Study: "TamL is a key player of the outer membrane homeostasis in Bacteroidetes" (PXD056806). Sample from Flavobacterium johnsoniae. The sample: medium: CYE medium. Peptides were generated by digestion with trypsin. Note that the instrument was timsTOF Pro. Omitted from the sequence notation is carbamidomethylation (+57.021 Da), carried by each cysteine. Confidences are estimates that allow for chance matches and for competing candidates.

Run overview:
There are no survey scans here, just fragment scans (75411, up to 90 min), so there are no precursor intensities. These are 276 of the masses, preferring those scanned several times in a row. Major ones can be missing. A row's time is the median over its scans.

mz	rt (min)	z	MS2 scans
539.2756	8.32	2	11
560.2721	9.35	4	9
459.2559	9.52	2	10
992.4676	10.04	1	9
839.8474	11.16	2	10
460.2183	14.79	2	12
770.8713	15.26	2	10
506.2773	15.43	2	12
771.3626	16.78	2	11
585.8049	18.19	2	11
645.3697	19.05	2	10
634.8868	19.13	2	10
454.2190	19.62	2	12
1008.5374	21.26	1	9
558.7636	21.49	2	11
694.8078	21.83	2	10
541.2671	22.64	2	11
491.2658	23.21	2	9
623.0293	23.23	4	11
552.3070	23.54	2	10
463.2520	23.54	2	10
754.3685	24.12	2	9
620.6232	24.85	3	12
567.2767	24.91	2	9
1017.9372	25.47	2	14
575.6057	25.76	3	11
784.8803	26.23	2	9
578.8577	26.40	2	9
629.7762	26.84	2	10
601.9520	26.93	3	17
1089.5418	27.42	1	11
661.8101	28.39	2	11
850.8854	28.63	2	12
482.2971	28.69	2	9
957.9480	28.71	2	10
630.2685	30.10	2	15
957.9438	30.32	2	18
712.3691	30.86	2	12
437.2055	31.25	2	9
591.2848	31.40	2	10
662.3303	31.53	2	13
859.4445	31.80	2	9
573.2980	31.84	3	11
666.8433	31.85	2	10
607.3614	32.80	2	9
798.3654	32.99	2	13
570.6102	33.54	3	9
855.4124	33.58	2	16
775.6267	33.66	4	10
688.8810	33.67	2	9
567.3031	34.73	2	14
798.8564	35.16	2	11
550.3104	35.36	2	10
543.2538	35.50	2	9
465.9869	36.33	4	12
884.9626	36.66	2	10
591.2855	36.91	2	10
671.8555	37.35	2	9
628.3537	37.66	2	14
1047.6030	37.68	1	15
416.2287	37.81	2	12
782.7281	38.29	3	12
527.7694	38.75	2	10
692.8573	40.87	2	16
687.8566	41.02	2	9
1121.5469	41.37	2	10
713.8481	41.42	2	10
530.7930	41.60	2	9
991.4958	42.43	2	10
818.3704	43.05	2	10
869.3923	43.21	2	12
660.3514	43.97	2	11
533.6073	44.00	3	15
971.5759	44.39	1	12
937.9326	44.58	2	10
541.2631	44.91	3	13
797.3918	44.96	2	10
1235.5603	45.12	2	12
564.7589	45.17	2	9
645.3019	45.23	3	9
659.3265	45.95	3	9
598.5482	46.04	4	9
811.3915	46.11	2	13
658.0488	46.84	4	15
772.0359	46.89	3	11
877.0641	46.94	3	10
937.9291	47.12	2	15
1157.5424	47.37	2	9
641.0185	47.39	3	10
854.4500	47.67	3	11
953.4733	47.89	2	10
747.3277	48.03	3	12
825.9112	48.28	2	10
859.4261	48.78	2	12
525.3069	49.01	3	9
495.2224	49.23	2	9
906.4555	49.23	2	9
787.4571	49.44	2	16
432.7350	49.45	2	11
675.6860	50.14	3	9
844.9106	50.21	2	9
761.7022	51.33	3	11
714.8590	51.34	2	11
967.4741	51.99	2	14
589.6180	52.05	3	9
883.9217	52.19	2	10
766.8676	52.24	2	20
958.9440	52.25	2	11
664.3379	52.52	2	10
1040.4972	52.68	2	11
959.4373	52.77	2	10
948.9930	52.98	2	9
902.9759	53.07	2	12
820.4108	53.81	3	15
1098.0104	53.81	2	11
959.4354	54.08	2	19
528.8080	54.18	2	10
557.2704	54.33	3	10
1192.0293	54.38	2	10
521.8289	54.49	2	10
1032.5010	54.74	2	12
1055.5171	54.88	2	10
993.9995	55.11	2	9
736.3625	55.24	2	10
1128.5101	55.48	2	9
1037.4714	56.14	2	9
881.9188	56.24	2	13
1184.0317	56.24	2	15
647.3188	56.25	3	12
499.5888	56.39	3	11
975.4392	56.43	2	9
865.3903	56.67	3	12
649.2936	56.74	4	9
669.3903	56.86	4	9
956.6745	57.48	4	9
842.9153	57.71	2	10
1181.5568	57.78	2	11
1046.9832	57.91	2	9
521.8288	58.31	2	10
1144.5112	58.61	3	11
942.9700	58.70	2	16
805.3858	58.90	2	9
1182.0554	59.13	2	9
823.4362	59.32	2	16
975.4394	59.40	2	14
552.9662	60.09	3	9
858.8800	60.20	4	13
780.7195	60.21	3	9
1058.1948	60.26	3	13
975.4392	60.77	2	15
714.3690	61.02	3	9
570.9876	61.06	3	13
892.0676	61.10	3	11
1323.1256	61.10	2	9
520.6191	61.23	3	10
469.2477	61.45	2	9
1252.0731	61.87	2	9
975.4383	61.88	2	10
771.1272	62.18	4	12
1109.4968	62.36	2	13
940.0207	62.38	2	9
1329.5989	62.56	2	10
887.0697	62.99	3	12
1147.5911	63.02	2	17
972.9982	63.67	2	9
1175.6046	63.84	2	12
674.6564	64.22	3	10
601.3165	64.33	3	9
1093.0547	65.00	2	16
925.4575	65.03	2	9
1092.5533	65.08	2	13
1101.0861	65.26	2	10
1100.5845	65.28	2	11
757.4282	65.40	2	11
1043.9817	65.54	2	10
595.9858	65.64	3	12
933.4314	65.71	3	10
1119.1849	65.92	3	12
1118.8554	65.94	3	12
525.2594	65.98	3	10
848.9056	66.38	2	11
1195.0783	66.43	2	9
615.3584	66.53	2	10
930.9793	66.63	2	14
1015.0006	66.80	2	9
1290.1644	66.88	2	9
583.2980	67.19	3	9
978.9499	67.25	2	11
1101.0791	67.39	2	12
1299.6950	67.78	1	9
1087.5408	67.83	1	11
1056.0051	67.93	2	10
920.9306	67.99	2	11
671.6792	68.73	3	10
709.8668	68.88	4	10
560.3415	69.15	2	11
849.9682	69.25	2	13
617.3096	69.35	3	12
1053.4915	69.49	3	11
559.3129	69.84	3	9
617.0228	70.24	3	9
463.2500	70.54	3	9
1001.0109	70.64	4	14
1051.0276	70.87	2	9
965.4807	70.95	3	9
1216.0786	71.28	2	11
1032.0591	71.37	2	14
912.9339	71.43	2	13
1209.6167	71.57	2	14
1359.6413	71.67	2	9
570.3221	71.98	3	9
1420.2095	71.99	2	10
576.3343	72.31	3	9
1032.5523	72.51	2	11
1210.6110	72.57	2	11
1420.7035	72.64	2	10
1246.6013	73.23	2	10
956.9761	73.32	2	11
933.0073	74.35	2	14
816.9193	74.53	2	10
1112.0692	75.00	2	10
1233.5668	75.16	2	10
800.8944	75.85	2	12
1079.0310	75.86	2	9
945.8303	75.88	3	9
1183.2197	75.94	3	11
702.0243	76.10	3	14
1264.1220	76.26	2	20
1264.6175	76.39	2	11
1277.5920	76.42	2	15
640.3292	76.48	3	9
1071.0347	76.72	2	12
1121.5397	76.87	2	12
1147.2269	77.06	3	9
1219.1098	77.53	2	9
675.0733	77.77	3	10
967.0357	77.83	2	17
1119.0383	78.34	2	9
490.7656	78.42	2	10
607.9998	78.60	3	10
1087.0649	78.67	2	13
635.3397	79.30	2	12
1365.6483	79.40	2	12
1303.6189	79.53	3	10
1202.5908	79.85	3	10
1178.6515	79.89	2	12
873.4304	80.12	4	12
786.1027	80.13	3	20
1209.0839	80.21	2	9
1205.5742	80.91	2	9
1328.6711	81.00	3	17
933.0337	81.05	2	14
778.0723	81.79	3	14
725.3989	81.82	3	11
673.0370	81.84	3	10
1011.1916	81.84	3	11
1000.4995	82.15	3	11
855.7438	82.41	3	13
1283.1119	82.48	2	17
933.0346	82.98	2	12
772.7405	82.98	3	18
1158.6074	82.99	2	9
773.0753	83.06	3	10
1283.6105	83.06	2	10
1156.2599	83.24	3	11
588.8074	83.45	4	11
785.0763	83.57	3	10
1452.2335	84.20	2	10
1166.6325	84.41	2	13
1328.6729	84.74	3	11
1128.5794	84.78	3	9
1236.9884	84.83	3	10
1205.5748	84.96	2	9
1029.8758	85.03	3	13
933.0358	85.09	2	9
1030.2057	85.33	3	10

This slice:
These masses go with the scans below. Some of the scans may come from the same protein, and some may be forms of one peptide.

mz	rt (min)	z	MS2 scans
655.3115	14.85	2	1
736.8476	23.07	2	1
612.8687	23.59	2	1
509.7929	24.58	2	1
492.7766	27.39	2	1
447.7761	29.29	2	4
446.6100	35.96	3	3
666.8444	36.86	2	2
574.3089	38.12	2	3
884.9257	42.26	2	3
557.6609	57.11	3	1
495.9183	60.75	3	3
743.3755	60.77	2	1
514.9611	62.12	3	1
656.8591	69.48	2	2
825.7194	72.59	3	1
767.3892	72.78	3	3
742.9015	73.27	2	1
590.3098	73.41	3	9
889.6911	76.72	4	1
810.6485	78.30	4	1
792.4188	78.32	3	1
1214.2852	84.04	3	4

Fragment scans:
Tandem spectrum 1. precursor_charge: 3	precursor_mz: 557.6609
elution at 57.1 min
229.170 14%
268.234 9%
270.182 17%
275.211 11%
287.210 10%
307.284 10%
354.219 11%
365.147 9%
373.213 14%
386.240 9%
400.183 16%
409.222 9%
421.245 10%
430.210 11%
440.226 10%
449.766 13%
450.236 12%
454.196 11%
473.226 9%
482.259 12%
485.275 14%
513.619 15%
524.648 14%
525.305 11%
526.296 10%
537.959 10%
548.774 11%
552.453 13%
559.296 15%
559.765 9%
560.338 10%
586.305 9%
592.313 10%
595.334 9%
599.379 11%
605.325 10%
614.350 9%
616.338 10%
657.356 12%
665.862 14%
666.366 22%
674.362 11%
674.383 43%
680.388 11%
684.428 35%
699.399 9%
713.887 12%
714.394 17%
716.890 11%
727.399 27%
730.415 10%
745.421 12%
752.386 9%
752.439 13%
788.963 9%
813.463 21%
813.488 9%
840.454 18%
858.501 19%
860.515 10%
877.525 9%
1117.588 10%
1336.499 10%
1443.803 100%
Likeliest peptide: VKLTLEEIANGVEKK (high)
From: Chaperone protein DnaJ (dnaJ, A5F9S3)
Fragment assignments:
275.211 → y2
560.338 → y5
674.383 → y6
745.421 → y7
373.213 → y7++
858.501 → y8
665.862 → y12++
1443.803 → y13
684.428 → b6
813.463 → b7
386.240 → y3-H2O
657.356 → y6-NH3
727.399 → y7-H2O
421.245 → y8-NH3++
485.275 → y9-H2O++
713.887 → y13-NH3++
400.183 → internal NGVE
473.226 → internal TLEE
666.366 → y12++ isotope
714.394 → y13-NH3++ isotope

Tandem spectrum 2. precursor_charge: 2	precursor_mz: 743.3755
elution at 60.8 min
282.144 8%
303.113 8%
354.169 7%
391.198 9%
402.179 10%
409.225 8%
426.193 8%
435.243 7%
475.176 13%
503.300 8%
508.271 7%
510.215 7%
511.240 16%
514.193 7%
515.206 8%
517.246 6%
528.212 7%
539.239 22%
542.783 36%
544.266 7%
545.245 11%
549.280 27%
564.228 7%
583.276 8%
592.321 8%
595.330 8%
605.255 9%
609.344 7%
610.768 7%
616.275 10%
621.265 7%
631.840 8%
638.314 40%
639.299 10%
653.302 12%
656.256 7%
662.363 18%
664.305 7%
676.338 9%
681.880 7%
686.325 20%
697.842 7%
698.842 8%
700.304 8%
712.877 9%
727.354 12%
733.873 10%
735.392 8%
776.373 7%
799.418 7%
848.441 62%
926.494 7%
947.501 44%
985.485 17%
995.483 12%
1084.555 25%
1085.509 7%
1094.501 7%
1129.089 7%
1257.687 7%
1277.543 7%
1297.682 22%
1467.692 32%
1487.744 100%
Likeliest peptide: GMNVHVWLNPYR (high)
From: Glycosyl hydrolase-like 10 domain-containing protein (Fjoh_4809, A5FAG6)
Fragment assignments:
435.243 → y3
549.280 → y4
662.363 → y5
848.441 → y6
947.501 → y7
1084.555 → y8
542.783 → y8++
592.321 → y9++
1297.682 → y10
303.113 → b3
402.179 → b4
539.239 → b5
638.314 → b6
517.246 → b9-H2O++

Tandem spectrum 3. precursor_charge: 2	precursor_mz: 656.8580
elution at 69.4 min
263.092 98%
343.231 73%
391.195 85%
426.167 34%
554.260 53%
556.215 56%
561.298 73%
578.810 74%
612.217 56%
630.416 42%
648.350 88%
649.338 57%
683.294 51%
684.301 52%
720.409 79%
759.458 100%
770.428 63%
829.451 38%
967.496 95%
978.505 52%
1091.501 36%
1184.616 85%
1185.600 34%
Likeliest peptide: KDFYEILGISK (fairly high)
From: Chaperone protein DnaJ (dnaJ, A5F9S3)
Fragment assignments:
630.416 → y6
759.458 → y7
1184.616 → y10
391.195 → b3
554.260 → b4
683.294 → b5
648.350 → p-NH3++
426.167 → internal DFY

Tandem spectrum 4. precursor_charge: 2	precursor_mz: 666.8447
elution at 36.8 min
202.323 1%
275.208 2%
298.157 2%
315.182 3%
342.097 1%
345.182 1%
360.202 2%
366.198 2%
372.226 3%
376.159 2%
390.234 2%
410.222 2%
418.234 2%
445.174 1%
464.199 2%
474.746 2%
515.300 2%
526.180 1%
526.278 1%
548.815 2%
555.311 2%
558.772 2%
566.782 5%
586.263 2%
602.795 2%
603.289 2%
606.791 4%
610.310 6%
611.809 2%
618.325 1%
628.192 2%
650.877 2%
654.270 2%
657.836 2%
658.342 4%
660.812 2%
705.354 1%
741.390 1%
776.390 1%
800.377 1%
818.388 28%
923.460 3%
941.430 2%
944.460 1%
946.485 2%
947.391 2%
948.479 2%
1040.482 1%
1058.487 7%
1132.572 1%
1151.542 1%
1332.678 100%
Likeliest peptide: LSWKPESDDKK (high)
From: Glycosyl hydrolase-like 10 domain-containing protein (Fjoh_4809, A5FAG6)
Fragment assignments:
275.208 → y2
390.234 → y3
818.388 → y7
946.485 → y8
1132.572 → y9
566.782 → y9++
610.310 → y10++
515.300 → b4
741.390 → b6
1058.487 → b9
372.226 → y3-H2O
800.377 → y7-H2O
1040.482 → b9-H2O
657.836 → p-H2O++
658.342 → p-NH3++
1332.678 → p

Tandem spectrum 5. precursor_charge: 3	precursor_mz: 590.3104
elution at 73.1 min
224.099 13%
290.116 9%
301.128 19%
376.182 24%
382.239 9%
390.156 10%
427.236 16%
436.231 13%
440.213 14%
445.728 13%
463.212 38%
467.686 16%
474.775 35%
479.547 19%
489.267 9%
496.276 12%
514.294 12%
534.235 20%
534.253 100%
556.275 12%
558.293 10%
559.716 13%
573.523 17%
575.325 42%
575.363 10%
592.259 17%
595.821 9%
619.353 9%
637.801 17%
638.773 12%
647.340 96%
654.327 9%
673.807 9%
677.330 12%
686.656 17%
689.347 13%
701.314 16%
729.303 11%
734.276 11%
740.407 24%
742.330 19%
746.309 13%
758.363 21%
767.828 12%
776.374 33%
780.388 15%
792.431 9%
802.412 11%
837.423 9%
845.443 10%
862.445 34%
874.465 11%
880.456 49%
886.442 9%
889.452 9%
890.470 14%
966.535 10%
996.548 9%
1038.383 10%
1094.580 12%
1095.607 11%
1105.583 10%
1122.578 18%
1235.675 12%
Likeliest peptide: unidentified

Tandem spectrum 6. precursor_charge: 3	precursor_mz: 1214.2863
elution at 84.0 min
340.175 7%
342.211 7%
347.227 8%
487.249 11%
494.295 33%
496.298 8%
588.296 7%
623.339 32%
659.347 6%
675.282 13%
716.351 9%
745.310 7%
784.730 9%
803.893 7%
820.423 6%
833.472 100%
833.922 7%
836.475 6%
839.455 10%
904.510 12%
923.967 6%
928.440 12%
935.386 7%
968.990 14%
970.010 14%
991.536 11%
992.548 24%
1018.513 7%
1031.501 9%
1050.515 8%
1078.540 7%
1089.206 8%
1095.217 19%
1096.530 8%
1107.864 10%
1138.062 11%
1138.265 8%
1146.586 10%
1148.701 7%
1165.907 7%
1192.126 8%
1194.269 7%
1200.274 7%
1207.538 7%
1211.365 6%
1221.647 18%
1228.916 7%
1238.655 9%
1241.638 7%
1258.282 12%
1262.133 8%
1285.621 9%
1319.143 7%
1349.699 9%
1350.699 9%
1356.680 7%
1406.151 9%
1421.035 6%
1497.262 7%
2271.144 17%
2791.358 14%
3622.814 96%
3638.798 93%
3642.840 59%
Likeliest peptide: LEVPNADLENYIYAVSALSQTQTESAPIEFSIK (fairly high)
From: Glycosyl hydrolase-like 10 domain-containing protein (Fjoh_4809, A5FAG6)
Fragment assignments:
347.227 → y3
494.295 → y4
623.339 → y5
833.472 → y7
904.510 → y8
991.536 → y9
1221.647 → y11
1349.699 → y12
968.990 → y18++
1018.513 → y19++
1192.126 → y22++
2791.358 → b26-NH3
487.249 → internal PIEF
1350.699 → y12 isotope

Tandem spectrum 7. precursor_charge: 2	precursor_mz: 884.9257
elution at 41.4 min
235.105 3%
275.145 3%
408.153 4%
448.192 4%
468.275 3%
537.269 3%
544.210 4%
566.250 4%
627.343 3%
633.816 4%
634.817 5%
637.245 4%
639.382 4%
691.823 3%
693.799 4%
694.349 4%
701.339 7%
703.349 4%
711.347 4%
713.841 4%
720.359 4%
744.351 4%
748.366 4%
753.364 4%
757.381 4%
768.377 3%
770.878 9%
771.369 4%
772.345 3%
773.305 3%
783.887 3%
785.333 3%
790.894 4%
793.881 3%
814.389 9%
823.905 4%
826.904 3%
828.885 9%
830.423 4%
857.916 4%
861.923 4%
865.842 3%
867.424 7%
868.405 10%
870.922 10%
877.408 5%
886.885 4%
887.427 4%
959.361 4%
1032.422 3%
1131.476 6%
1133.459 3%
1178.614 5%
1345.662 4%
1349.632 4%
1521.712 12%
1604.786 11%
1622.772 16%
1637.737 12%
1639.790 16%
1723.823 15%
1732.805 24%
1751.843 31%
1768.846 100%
Likeliest peptide: not identified

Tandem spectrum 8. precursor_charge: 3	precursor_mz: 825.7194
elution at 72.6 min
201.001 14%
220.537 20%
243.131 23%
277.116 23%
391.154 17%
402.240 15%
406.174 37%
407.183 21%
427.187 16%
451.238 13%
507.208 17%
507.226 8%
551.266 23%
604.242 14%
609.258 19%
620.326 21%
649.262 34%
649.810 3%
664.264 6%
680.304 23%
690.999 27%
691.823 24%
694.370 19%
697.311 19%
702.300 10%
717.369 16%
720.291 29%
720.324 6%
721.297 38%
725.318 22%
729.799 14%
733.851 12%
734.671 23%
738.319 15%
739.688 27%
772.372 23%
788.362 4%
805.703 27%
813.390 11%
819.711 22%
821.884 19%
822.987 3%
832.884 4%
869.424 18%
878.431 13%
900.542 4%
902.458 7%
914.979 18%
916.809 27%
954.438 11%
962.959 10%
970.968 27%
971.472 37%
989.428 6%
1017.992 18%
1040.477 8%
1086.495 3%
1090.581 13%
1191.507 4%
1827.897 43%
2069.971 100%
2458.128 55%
Likeliest peptide: [Gln->pyro-Glu]-QFFENALNDEHFVPSPEKSEK (high)
From: Chaperone protein DnaJ (dnaJ, A5F9S3)
Fragment assignments:
620.326 → y5
717.369 → y6
451.238 → y8++
821.884 → y14++
878.431 → y15++
970.968 → y17++
2069.971 → y18
739.688 → y19+++
406.174 → b3
649.262 → b5
720.291 → b6
1191.507 → b10
738.319 → b12++
813.390 → y14-NH3++
869.424 → y15-H2O++
702.300 → b6-H2O
729.799 → b12-NH3++
819.711 → p-H2O+++
971.472 → y17++ isotope

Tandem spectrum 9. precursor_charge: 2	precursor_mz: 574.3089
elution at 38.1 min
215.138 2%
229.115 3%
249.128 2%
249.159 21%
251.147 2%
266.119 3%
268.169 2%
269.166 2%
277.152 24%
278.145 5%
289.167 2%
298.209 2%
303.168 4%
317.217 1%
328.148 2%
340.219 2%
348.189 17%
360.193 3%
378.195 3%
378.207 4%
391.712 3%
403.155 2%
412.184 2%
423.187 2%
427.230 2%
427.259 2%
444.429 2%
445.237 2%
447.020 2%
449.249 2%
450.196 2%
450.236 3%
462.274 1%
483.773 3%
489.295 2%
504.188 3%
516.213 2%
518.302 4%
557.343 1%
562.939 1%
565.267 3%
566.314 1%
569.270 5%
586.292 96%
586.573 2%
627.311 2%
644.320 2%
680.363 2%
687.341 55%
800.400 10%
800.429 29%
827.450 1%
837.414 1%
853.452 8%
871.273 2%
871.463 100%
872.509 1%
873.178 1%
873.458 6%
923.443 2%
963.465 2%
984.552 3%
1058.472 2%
Likeliest peptide: YIALTPEANR (high)
From: Glycosyl hydrolase-like 10 domain-containing protein (Fjoh_4809, A5FAG6)
Fragment assignments:
289.167 → y2
360.193 → y3
586.292 → y5
687.341 → y6
800.429 → y7
871.463 → y8
984.552 → y9
277.152 → b2
348.189 → b3
569.270 → y5-NH3
391.712 → y7-H2O++
853.452 → y8-H2O
427.230 → y8-H2O++
483.773 → y9-H2O++
249.159 → a2
215.138 → internal LT
328.148 → internal TPE
412.184 → internal PEAN

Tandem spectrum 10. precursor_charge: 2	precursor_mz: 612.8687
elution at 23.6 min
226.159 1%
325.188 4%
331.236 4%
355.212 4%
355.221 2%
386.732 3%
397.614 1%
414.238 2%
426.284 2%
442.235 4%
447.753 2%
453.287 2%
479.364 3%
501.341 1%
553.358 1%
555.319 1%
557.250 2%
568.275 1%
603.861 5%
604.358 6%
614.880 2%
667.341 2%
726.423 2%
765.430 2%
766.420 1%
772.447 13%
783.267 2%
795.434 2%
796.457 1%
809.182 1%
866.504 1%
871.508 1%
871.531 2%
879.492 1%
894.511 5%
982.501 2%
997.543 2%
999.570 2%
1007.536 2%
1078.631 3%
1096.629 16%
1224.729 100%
Likeliest peptide: KPQVPSSAVIAK (high)
From: Glycosyl hydrolase-like 10 domain-containing protein (Fjoh_4809, A5FAG6)
Fragment assignments:
331.236 → y3
501.341 → y5
772.447 → y8
386.732 → y8++
871.531 → y9
999.570 → y10
1096.629 → y11
226.159 → b2
453.287 → b4
795.434 → b8
894.511 → b9
447.753 → b9++
1078.631 → b11
603.861 → p-H2O++
604.358 → p-NH3++
1224.729 → p
325.188 → internal PQV
555.319 → internal PSSAVI

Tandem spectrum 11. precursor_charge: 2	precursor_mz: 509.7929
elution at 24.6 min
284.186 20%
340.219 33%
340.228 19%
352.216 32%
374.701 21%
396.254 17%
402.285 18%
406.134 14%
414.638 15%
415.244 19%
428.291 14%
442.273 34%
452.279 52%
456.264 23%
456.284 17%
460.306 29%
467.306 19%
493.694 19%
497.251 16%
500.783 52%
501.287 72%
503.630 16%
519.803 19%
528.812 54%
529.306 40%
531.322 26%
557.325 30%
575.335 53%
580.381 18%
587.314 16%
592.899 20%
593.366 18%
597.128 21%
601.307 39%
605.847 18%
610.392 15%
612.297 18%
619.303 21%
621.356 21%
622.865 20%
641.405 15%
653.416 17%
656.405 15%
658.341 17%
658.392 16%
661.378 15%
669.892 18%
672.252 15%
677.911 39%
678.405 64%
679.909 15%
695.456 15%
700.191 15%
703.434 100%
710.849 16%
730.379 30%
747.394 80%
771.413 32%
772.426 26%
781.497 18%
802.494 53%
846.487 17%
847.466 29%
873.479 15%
Likeliest peptide: DTVKDVLTK (high)
From: Glycosyl hydrolase-like 10 domain-containing protein (Fjoh_4809, A5FAG6)
Fragment assignments:
460.306 → y4
575.335 → y5
703.434 → y6
352.216 → y6++
802.494 → y7
452.279 → y8++
658.341 → b6
771.413 → b7
557.325 → y5-H2O
500.783 → p-H2O++
501.287 → p-NH3++

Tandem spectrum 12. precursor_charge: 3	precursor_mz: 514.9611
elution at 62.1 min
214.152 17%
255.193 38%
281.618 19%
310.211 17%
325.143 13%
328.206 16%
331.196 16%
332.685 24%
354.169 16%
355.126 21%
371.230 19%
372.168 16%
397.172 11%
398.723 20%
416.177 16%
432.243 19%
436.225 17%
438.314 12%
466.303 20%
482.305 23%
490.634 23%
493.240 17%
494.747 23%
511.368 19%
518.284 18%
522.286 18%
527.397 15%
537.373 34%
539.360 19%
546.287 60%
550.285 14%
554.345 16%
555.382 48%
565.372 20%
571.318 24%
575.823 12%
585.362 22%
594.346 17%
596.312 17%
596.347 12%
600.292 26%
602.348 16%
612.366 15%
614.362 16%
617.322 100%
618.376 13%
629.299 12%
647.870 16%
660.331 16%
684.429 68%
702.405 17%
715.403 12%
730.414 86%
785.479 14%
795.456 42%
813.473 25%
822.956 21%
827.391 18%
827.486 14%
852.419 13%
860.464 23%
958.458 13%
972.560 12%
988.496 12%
Relative to scan 1, the neutral mass is about 128.10 Da lighter. The peaks in common include that scan's b6 and b7. Moved by the same mass: scan 1's y5 to 432.243 (y4 here), y6 to 546.287 (y5 here), y7 to 617.322 (y6 here), y8 to 730.414 (y7 here).
Likeliest peptide: VKLTLEEIANGVEK (fairly high)
From: Chaperone protein DnaJ (dnaJ, A5F9S3)
Fragment assignments:
432.243 → y4
546.287 → y5
617.322 → y6
730.414 → y7
988.496 → y9
494.747 → y9++
555.382 → b5
684.429 → b6
813.473 → b7
600.292 → y6-NH3
537.373 → b5-H2O
795.456 → b7-H2O
398.723 → b7-NH3++
575.823 → b11-H2O++
785.479 → a7

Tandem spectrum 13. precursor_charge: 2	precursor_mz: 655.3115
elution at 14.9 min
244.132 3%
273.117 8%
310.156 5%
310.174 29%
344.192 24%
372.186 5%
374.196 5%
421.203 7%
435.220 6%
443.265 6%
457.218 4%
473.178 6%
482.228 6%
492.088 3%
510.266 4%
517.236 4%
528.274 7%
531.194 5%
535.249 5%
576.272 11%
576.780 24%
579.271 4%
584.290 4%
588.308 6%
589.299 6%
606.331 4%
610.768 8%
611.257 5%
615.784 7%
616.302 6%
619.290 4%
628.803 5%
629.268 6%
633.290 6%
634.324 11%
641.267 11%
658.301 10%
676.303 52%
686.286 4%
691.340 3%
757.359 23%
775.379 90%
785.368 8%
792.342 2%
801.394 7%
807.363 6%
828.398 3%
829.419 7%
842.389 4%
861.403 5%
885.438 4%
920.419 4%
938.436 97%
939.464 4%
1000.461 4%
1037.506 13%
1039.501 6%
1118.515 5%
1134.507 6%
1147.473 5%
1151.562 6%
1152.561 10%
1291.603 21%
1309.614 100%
Likeliest peptide: GTNVYVGHGDYK (high)
From: Glycosyl hydrolase-like 10 domain-containing protein (Fjoh_4809, A5FAG6)
Fragment assignments:
310.174 → y2
482.228 → y4
619.290 → y5
676.303 → y6
775.379 → y7
938.436 → y8
1037.506 → y9
1151.562 → y10
576.272 → y10++
273.117 → b3
372.186 → b4
535.249 → b5
634.324 → b6
691.340 → b7
828.398 → b8
885.438 → b9
1000.461 → b10
658.301 → y6-H2O
757.359 → y7-H2O
920.419 → y8-H2O
1134.507 → y10-NH3
517.236 → b5-H2O
616.302 → b6-H2O
344.192 → a4
1309.614 → p
457.218 → internal YVGH
473.178 → internal HGDY

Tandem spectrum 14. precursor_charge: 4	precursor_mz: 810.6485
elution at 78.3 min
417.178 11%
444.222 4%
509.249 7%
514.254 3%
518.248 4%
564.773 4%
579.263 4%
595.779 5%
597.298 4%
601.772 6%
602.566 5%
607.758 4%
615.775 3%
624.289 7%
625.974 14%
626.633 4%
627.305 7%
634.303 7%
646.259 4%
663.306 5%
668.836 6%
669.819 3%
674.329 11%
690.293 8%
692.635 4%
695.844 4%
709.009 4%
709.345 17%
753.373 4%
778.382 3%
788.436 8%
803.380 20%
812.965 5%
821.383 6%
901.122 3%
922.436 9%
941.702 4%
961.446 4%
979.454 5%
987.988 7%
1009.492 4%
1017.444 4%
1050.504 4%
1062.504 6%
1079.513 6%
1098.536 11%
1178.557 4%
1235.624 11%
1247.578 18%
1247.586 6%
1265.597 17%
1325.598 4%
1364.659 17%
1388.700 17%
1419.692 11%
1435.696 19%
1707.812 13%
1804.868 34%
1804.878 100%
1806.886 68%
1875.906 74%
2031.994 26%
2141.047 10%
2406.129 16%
Likeliest peptide: EPASHWITGTQGVAPGFDPLQMMIDEAGKR (fairly high)
From: Glycosyl hydrolase-like 10 domain-containing protein (Fjoh_4809, A5FAG6)
Fragment assignments:
1050.504 → y9
1178.557 → y10
1388.700 → y12
1707.812 → y15
1804.868 → y16
1875.906 → y17
625.974 → y17+++
987.988 → y18++
2031.994 → y19
778.382 → y29++++
821.383 → b7
922.436 → b8
979.454 → b9
1265.597 → b12
1364.659 → b13
1435.696 → b14
1419.692 → y26-NH3++
690.293 → b6-H2O
803.380 → b7-H2O
961.446 → b9-H2O
1062.504 → b10-H2O
595.779 → b11-H2O++
1247.578 → b12-H2O
624.289 → b12-H2O++
709.345 → b14-H2O++
417.178 → internal PGFD
579.263 → internal PASHW

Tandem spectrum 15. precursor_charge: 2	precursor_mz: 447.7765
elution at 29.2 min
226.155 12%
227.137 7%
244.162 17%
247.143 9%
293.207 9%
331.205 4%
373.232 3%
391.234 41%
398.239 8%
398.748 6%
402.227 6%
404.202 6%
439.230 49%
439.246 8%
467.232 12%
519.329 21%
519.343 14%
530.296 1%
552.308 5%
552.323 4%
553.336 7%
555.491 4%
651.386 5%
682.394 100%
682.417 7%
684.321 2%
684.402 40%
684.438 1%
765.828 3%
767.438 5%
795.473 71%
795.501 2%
Likeliest peptide: VIYKFPK (high)
From: Glycosyl hydrolase-like 10 domain-containing protein (Fjoh_4809, A5FAG6)
Fragment assignments:
244.162 → y2
391.234 → y3
519.329 → y4
682.394 → y5
795.473 → y6
398.239 → y6++
651.386 → b5
226.155 → y2-H2O
227.137 → y2-NH3
439.230 → internal YKF

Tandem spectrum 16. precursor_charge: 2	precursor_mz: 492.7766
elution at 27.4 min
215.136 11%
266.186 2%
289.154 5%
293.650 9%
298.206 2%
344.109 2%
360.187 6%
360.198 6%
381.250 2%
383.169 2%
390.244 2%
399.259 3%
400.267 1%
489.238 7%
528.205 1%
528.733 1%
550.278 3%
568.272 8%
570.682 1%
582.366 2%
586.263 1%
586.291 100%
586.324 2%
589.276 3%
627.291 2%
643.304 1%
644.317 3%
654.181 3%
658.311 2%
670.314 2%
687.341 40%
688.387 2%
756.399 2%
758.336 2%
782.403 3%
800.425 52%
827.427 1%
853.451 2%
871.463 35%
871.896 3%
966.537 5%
Against scan 9, the neutral mass is about 163.06 Da lighter. The peaks in common include scan 9's y3, y5, y6, y7 and y8.
Likeliest peptide: IALTPEANR (high)
From: Glycosyl hydrolase-like 10 domain-containing protein (Fjoh_4809, A5FAG6)
Fragment assignments:
360.198 → y3
489.238 → y4
586.291 → y5
293.650 → y5++
687.341 → y6
800.425 → y7
871.463 → y8
399.259 → b4
670.314 → y6-NH3
853.451 → y8-H2O
381.250 → b4-H2O

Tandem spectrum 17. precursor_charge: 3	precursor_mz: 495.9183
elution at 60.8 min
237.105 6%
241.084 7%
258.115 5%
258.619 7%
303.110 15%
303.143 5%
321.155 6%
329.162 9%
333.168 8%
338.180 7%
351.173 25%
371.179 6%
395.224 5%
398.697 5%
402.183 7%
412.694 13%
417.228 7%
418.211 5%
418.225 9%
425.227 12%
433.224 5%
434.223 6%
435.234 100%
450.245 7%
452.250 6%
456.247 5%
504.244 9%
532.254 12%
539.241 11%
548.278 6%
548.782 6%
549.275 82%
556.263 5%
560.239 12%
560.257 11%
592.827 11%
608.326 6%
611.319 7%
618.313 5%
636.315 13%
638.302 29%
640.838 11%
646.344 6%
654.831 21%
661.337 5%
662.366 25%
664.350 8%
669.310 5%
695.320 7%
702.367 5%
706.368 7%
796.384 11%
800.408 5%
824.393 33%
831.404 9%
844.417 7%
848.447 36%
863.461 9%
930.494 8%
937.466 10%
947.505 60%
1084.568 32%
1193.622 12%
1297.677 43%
Same neutral mass as scan 2, in a different charge state and at about the same time. Recurring here: scan 2's b6, y3, y4, y5, y6, y7, y8 and y10.
Likeliest peptide: GMNVHVWLNPYR (high)
From: Glycosyl hydrolase-like 10 domain-containing protein (Fjoh_4809, A5FAG6)
Fragment assignments:
338.180 → y2
435.234 → y3
549.275 → y4
662.366 → y5
848.447 → y6
947.505 → y7
1084.568 → y8
1297.677 → y10
303.110 → b3
402.183 → b4
539.241 → b5
638.302 → b6
824.393 → b7
412.694 → b7++
937.466 → b8
321.155 → y2-NH3
418.211 → y3-NH3
532.254 → y4-NH3
831.404 → y6-NH3
930.494 → y7-NH3
640.838 → y10-NH3++
450.245 → internal NVHV

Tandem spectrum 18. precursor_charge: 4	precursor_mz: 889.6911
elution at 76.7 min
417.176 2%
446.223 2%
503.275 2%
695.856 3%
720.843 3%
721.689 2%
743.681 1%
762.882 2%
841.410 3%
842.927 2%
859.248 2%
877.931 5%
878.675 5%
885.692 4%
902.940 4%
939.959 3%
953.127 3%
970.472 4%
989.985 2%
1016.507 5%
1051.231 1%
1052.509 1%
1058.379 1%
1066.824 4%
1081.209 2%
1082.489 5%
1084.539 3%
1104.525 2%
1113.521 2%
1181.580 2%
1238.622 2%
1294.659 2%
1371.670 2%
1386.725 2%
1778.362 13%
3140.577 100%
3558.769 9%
Likeliest peptide: STKEPASHWITGTQGVAPGFDPLQMMIDEAGKR (low)
From: Glycosyl hydrolase-like 10 domain-containing protein (Fjoh_4809, A5FAG6), if the peptide is right
Fragment assignments:
902.940 → y16++
1016.507 → y19++
446.223 → b4
1238.622 → b11
762.882 → b14++
1084.539 → b21++
1371.670 → y12-NH3

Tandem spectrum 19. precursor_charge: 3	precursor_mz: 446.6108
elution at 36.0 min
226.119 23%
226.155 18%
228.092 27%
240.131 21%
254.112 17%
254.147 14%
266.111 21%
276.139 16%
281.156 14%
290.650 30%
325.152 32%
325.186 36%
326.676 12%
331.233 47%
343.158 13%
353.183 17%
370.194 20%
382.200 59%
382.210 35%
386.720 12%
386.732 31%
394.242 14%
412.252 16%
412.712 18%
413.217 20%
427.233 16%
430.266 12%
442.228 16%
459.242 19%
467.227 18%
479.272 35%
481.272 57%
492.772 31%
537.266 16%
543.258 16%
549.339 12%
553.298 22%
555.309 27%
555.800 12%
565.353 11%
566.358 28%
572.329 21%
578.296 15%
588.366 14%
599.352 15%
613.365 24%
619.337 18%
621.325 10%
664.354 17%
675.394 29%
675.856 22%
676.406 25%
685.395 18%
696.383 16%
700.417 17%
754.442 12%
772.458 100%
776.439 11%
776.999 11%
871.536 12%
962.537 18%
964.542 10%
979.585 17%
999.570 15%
Against scan 10, this peptide measures about 113.09 Da heavier. Recurring here: that scan's y3, y8, y8++, y9 and y10.
Likeliest peptide: IKPQVPSSAVIAK (high)
From: Glycosyl hydrolase-like 10 domain-containing protein (Fjoh_4809, A5FAG6)
Fragment assignments:
331.233 → y3
588.366 → y6
675.394 → y7
772.458 → y8
386.732 → y8++
871.536 → y9
999.570 → y10
566.358 → b5
754.442 → y8-H2O
549.339 → b5-NH3
325.186 → internal PQV
343.158 → internal PSSA
442.228 → internal PSSAV
555.309 → internal PSSAVI

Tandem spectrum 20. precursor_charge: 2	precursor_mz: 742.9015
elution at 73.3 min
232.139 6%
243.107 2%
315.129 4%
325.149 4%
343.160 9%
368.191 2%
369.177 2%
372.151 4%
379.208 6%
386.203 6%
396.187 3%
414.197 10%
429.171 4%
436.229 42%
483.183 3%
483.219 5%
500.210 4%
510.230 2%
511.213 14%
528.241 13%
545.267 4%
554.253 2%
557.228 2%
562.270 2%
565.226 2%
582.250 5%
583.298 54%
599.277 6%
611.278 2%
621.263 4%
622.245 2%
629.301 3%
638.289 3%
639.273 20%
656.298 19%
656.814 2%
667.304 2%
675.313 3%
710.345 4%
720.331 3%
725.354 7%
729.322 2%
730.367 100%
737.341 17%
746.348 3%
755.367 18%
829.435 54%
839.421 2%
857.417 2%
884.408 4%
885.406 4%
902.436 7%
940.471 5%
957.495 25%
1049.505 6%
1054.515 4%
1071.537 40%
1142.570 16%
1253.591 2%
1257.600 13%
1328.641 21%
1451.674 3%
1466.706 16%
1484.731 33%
Likeliest peptide: no peptide assigned
Several fragments fit a peptide of similar m/z: GVADANQVFFGFGR, charge 2, m/z 742.87; its peaks: y2 232.139, b4 343.160, y3 379.208, b5 414.197, y4 436.229, b6 528.241, y5 583.298, b7 656.298, y6 730.367, b8 755.367, y7 829.435, b9 902.436, y8 957.495, b10 1049.505, y9 1071.537, y10 1142.570, b12 1253.591, y11 1257.600, y12 1328.641

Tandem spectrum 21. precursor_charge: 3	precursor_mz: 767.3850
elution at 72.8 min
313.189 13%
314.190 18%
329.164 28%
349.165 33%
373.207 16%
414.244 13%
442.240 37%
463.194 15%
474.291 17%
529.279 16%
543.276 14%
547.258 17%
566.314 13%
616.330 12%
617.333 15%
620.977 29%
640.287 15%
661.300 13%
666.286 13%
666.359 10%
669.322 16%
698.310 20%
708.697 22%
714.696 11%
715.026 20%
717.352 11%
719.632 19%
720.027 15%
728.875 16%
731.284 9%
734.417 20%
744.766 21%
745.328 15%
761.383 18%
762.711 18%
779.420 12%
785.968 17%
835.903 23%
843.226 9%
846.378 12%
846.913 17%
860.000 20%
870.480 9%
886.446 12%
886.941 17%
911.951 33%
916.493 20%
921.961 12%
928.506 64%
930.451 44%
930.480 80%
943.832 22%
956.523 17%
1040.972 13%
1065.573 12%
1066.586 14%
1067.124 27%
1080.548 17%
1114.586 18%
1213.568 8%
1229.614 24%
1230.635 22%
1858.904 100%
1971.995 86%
Likeliest peptide: AAWISTVDNIDWPSKPGLSDK (fairly high)
From: Glycosyl hydrolase-like 10 domain-containing protein (Fjoh_4809, A5FAG6)
Fragment assignments:
616.330 → y6
928.506 → y9
1114.586 → y10
1229.614 → y11
728.875 → y13++
886.446 → y16++
1858.904 → y17
1971.995 → y18
720.027 → y19+++
329.164 → b3
442.240 → b4
529.279 → b5
761.383 → p-H2O+++
313.189 → internal PSK
886.941 → y16++ isotope

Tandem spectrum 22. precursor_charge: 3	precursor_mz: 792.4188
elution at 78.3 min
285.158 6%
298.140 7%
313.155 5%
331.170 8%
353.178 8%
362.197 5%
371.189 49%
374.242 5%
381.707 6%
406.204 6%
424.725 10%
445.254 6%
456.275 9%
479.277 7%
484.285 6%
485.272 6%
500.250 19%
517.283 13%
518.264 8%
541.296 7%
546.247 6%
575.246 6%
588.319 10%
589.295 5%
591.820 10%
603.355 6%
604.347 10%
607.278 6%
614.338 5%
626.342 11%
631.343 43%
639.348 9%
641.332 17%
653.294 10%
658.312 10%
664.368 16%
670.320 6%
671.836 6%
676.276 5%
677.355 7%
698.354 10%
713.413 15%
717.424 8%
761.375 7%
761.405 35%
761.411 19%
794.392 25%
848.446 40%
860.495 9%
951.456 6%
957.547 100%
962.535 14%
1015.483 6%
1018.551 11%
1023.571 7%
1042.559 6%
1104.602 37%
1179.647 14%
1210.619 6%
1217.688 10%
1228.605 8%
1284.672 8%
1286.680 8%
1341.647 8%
Likeliest peptide: DTIIANKPEVEFGISPFGVWR (fairly high)
From: Glycosyl hydrolase-like 10 domain-containing protein (Fjoh_4809, A5FAG6)
Fragment assignments:
517.283 → y4
664.368 → y5
761.411 → y6
848.446 → y7
424.725 → y7++
1018.551 → y9
541.296 → b10++
1210.619 → b11

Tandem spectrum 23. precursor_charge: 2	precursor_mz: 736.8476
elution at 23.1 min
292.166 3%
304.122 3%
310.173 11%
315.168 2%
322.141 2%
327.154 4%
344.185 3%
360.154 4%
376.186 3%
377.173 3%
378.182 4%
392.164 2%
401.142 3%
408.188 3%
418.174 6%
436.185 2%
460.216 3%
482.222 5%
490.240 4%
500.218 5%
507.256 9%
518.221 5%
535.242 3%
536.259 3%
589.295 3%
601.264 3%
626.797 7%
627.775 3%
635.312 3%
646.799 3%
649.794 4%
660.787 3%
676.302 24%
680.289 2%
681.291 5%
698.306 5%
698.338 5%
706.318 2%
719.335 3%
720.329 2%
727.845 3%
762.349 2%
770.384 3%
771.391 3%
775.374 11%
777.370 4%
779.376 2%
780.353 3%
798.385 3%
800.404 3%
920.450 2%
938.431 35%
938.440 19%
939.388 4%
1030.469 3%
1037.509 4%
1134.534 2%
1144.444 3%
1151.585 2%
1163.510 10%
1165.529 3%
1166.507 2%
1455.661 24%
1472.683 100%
Compared with scan 13, the neutral mass is about 163.07 Da heavier. Recurring here: that scan's y2, y4, y6, y7, y8 and y9. Shifted by that mass: that scan's b3 to 436.185 (b4 here), b5 to 698.306 (b6 here), b10 to 1163.510 (b11 here).
Likeliest peptide: YGTNVYVGHGDYK (high)
From: Glycosyl hydrolase-like 10 domain-containing protein (Fjoh_4809, A5FAG6)
Fragment assignments:
310.173 → y2
482.222 → y4
676.302 → y6
775.374 → y7
938.440 → y8
1037.509 → y9
626.797 → y11++
322.141 → b3
436.185 → b4
535.242 → b5
698.306 → b6
1163.510 → b11
292.166 → y2-H2O
601.264 → y5-H2O
1134.534 → y10-NH3
646.799 → y12-NH3++
418.174 → b4-H2O
518.221 → b5-NH3
681.291 → b6-NH3
779.376 → b7-H2O
780.353 → b7-NH3
1030.469 → b10-H2O
408.188 → a4
507.256 → a5
727.845 → p-H2O++
1472.683 → p
315.168 → internal TNV

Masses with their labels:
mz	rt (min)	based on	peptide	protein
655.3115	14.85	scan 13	GTNVYVGHGDYK	Glycosyl hydrolase-like 10 domain-containing protein (A5FAG6)
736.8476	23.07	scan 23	YGTNVYVGHGDYK	Glycosyl hydrolase-like 10 domain-containing protein (A5FAG6)
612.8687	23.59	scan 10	KPQVPSSAVIAK	Glycosyl hydrolase-like 10 domain-containing protein (A5FAG6)
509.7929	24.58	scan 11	DTVKDVLTK	Glycosyl hydrolase-like 10 domain-containing protein (A5FAG6)
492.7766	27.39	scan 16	IALTPEANR	Glycosyl hydrolase-like 10 domain-containing protein (A5FAG6)
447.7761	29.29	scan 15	VIYKFPK	Glycosyl hydrolase-like 10 domain-containing protein (A5FAG6)
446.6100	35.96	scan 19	IKPQVPSSAVIAK	Glycosyl hydrolase-like 10 domain-containing protein (A5FAG6)
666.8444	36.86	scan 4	LSWKPESDDKK	Glycosyl hydrolase-like 10 domain-containing protein (A5FAG6)
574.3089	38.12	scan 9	YIALTPEANR	Glycosyl hydrolase-like 10 domain-containing protein (A5FAG6)
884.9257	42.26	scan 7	no label	-
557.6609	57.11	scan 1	VKLTLEEIANGVEKK	dnaJ
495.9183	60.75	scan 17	GMNVHVWLNPYR	Glycosyl hydrolase-like 10 domain-containing protein (A5FAG6)
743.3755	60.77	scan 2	GMNVHVWLNPYR	Glycosyl hydrolase-like 10 domain-containing protein (A5FAG6)
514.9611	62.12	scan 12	VKLTLEEIANGVEK	dnaJ
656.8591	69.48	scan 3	KDFYEILGISK	dnaJ
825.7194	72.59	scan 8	[Gln->pyro-Glu]-QFFENALNDEHFVPSPEKSEK	dnaJ
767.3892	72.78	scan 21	AAWISTVDNIDWPSKPGLSDK	Glycosyl hydrolase-like 10 domain-containing protein (A5FAG6)
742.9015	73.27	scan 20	no label	-
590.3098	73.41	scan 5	no label	-
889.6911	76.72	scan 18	STKEPASHWITGTQGVAPGFDPLQMMIDEAGKR (uncertain)	Glycosyl hydrolase-like 10 domain-containing protein (A5FAG6), if the peptide is right
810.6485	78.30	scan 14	EPASHWITGTQGVAPGFDPLQMMIDEAGKR	Glycosyl hydrolase-like 10 domain-containing protein (A5FAG6)
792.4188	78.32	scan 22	DTIIANKPEVEFGISPFGVWR	Glycosyl hydrolase-like 10 domain-containing protein (A5FAG6)
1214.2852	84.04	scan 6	LEVPNADLENYIYAVSALSQTQTESAPIEFSIK	Glycosyl hydrolase-like 10 domain-containing protein (A5FAG6)

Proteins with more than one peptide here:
- Scans 1, 3, 8 and 12: 4 peptides of Chaperone protein DnaJ (dnaJ, A5F9S3). These scans cover residues 3-13, 124-138 and 337-357 of its 368 residues.
- Scans 2, 4, 6, 9, 10, 11, 13, 14, 15, 16, 17, 19, 21, 22 and 23: 14 peptides of Glycosyl hydrolase-like 10 domain-containing protein (Fjoh_4809, A5FAG6). These scans cover residues 29-49, 87-128, 132-140, 236-256, 320-332, 390-399, 403-415, 422-432, 434-440 and 461-493 of its 493 residues. Scan 18 may belong here too.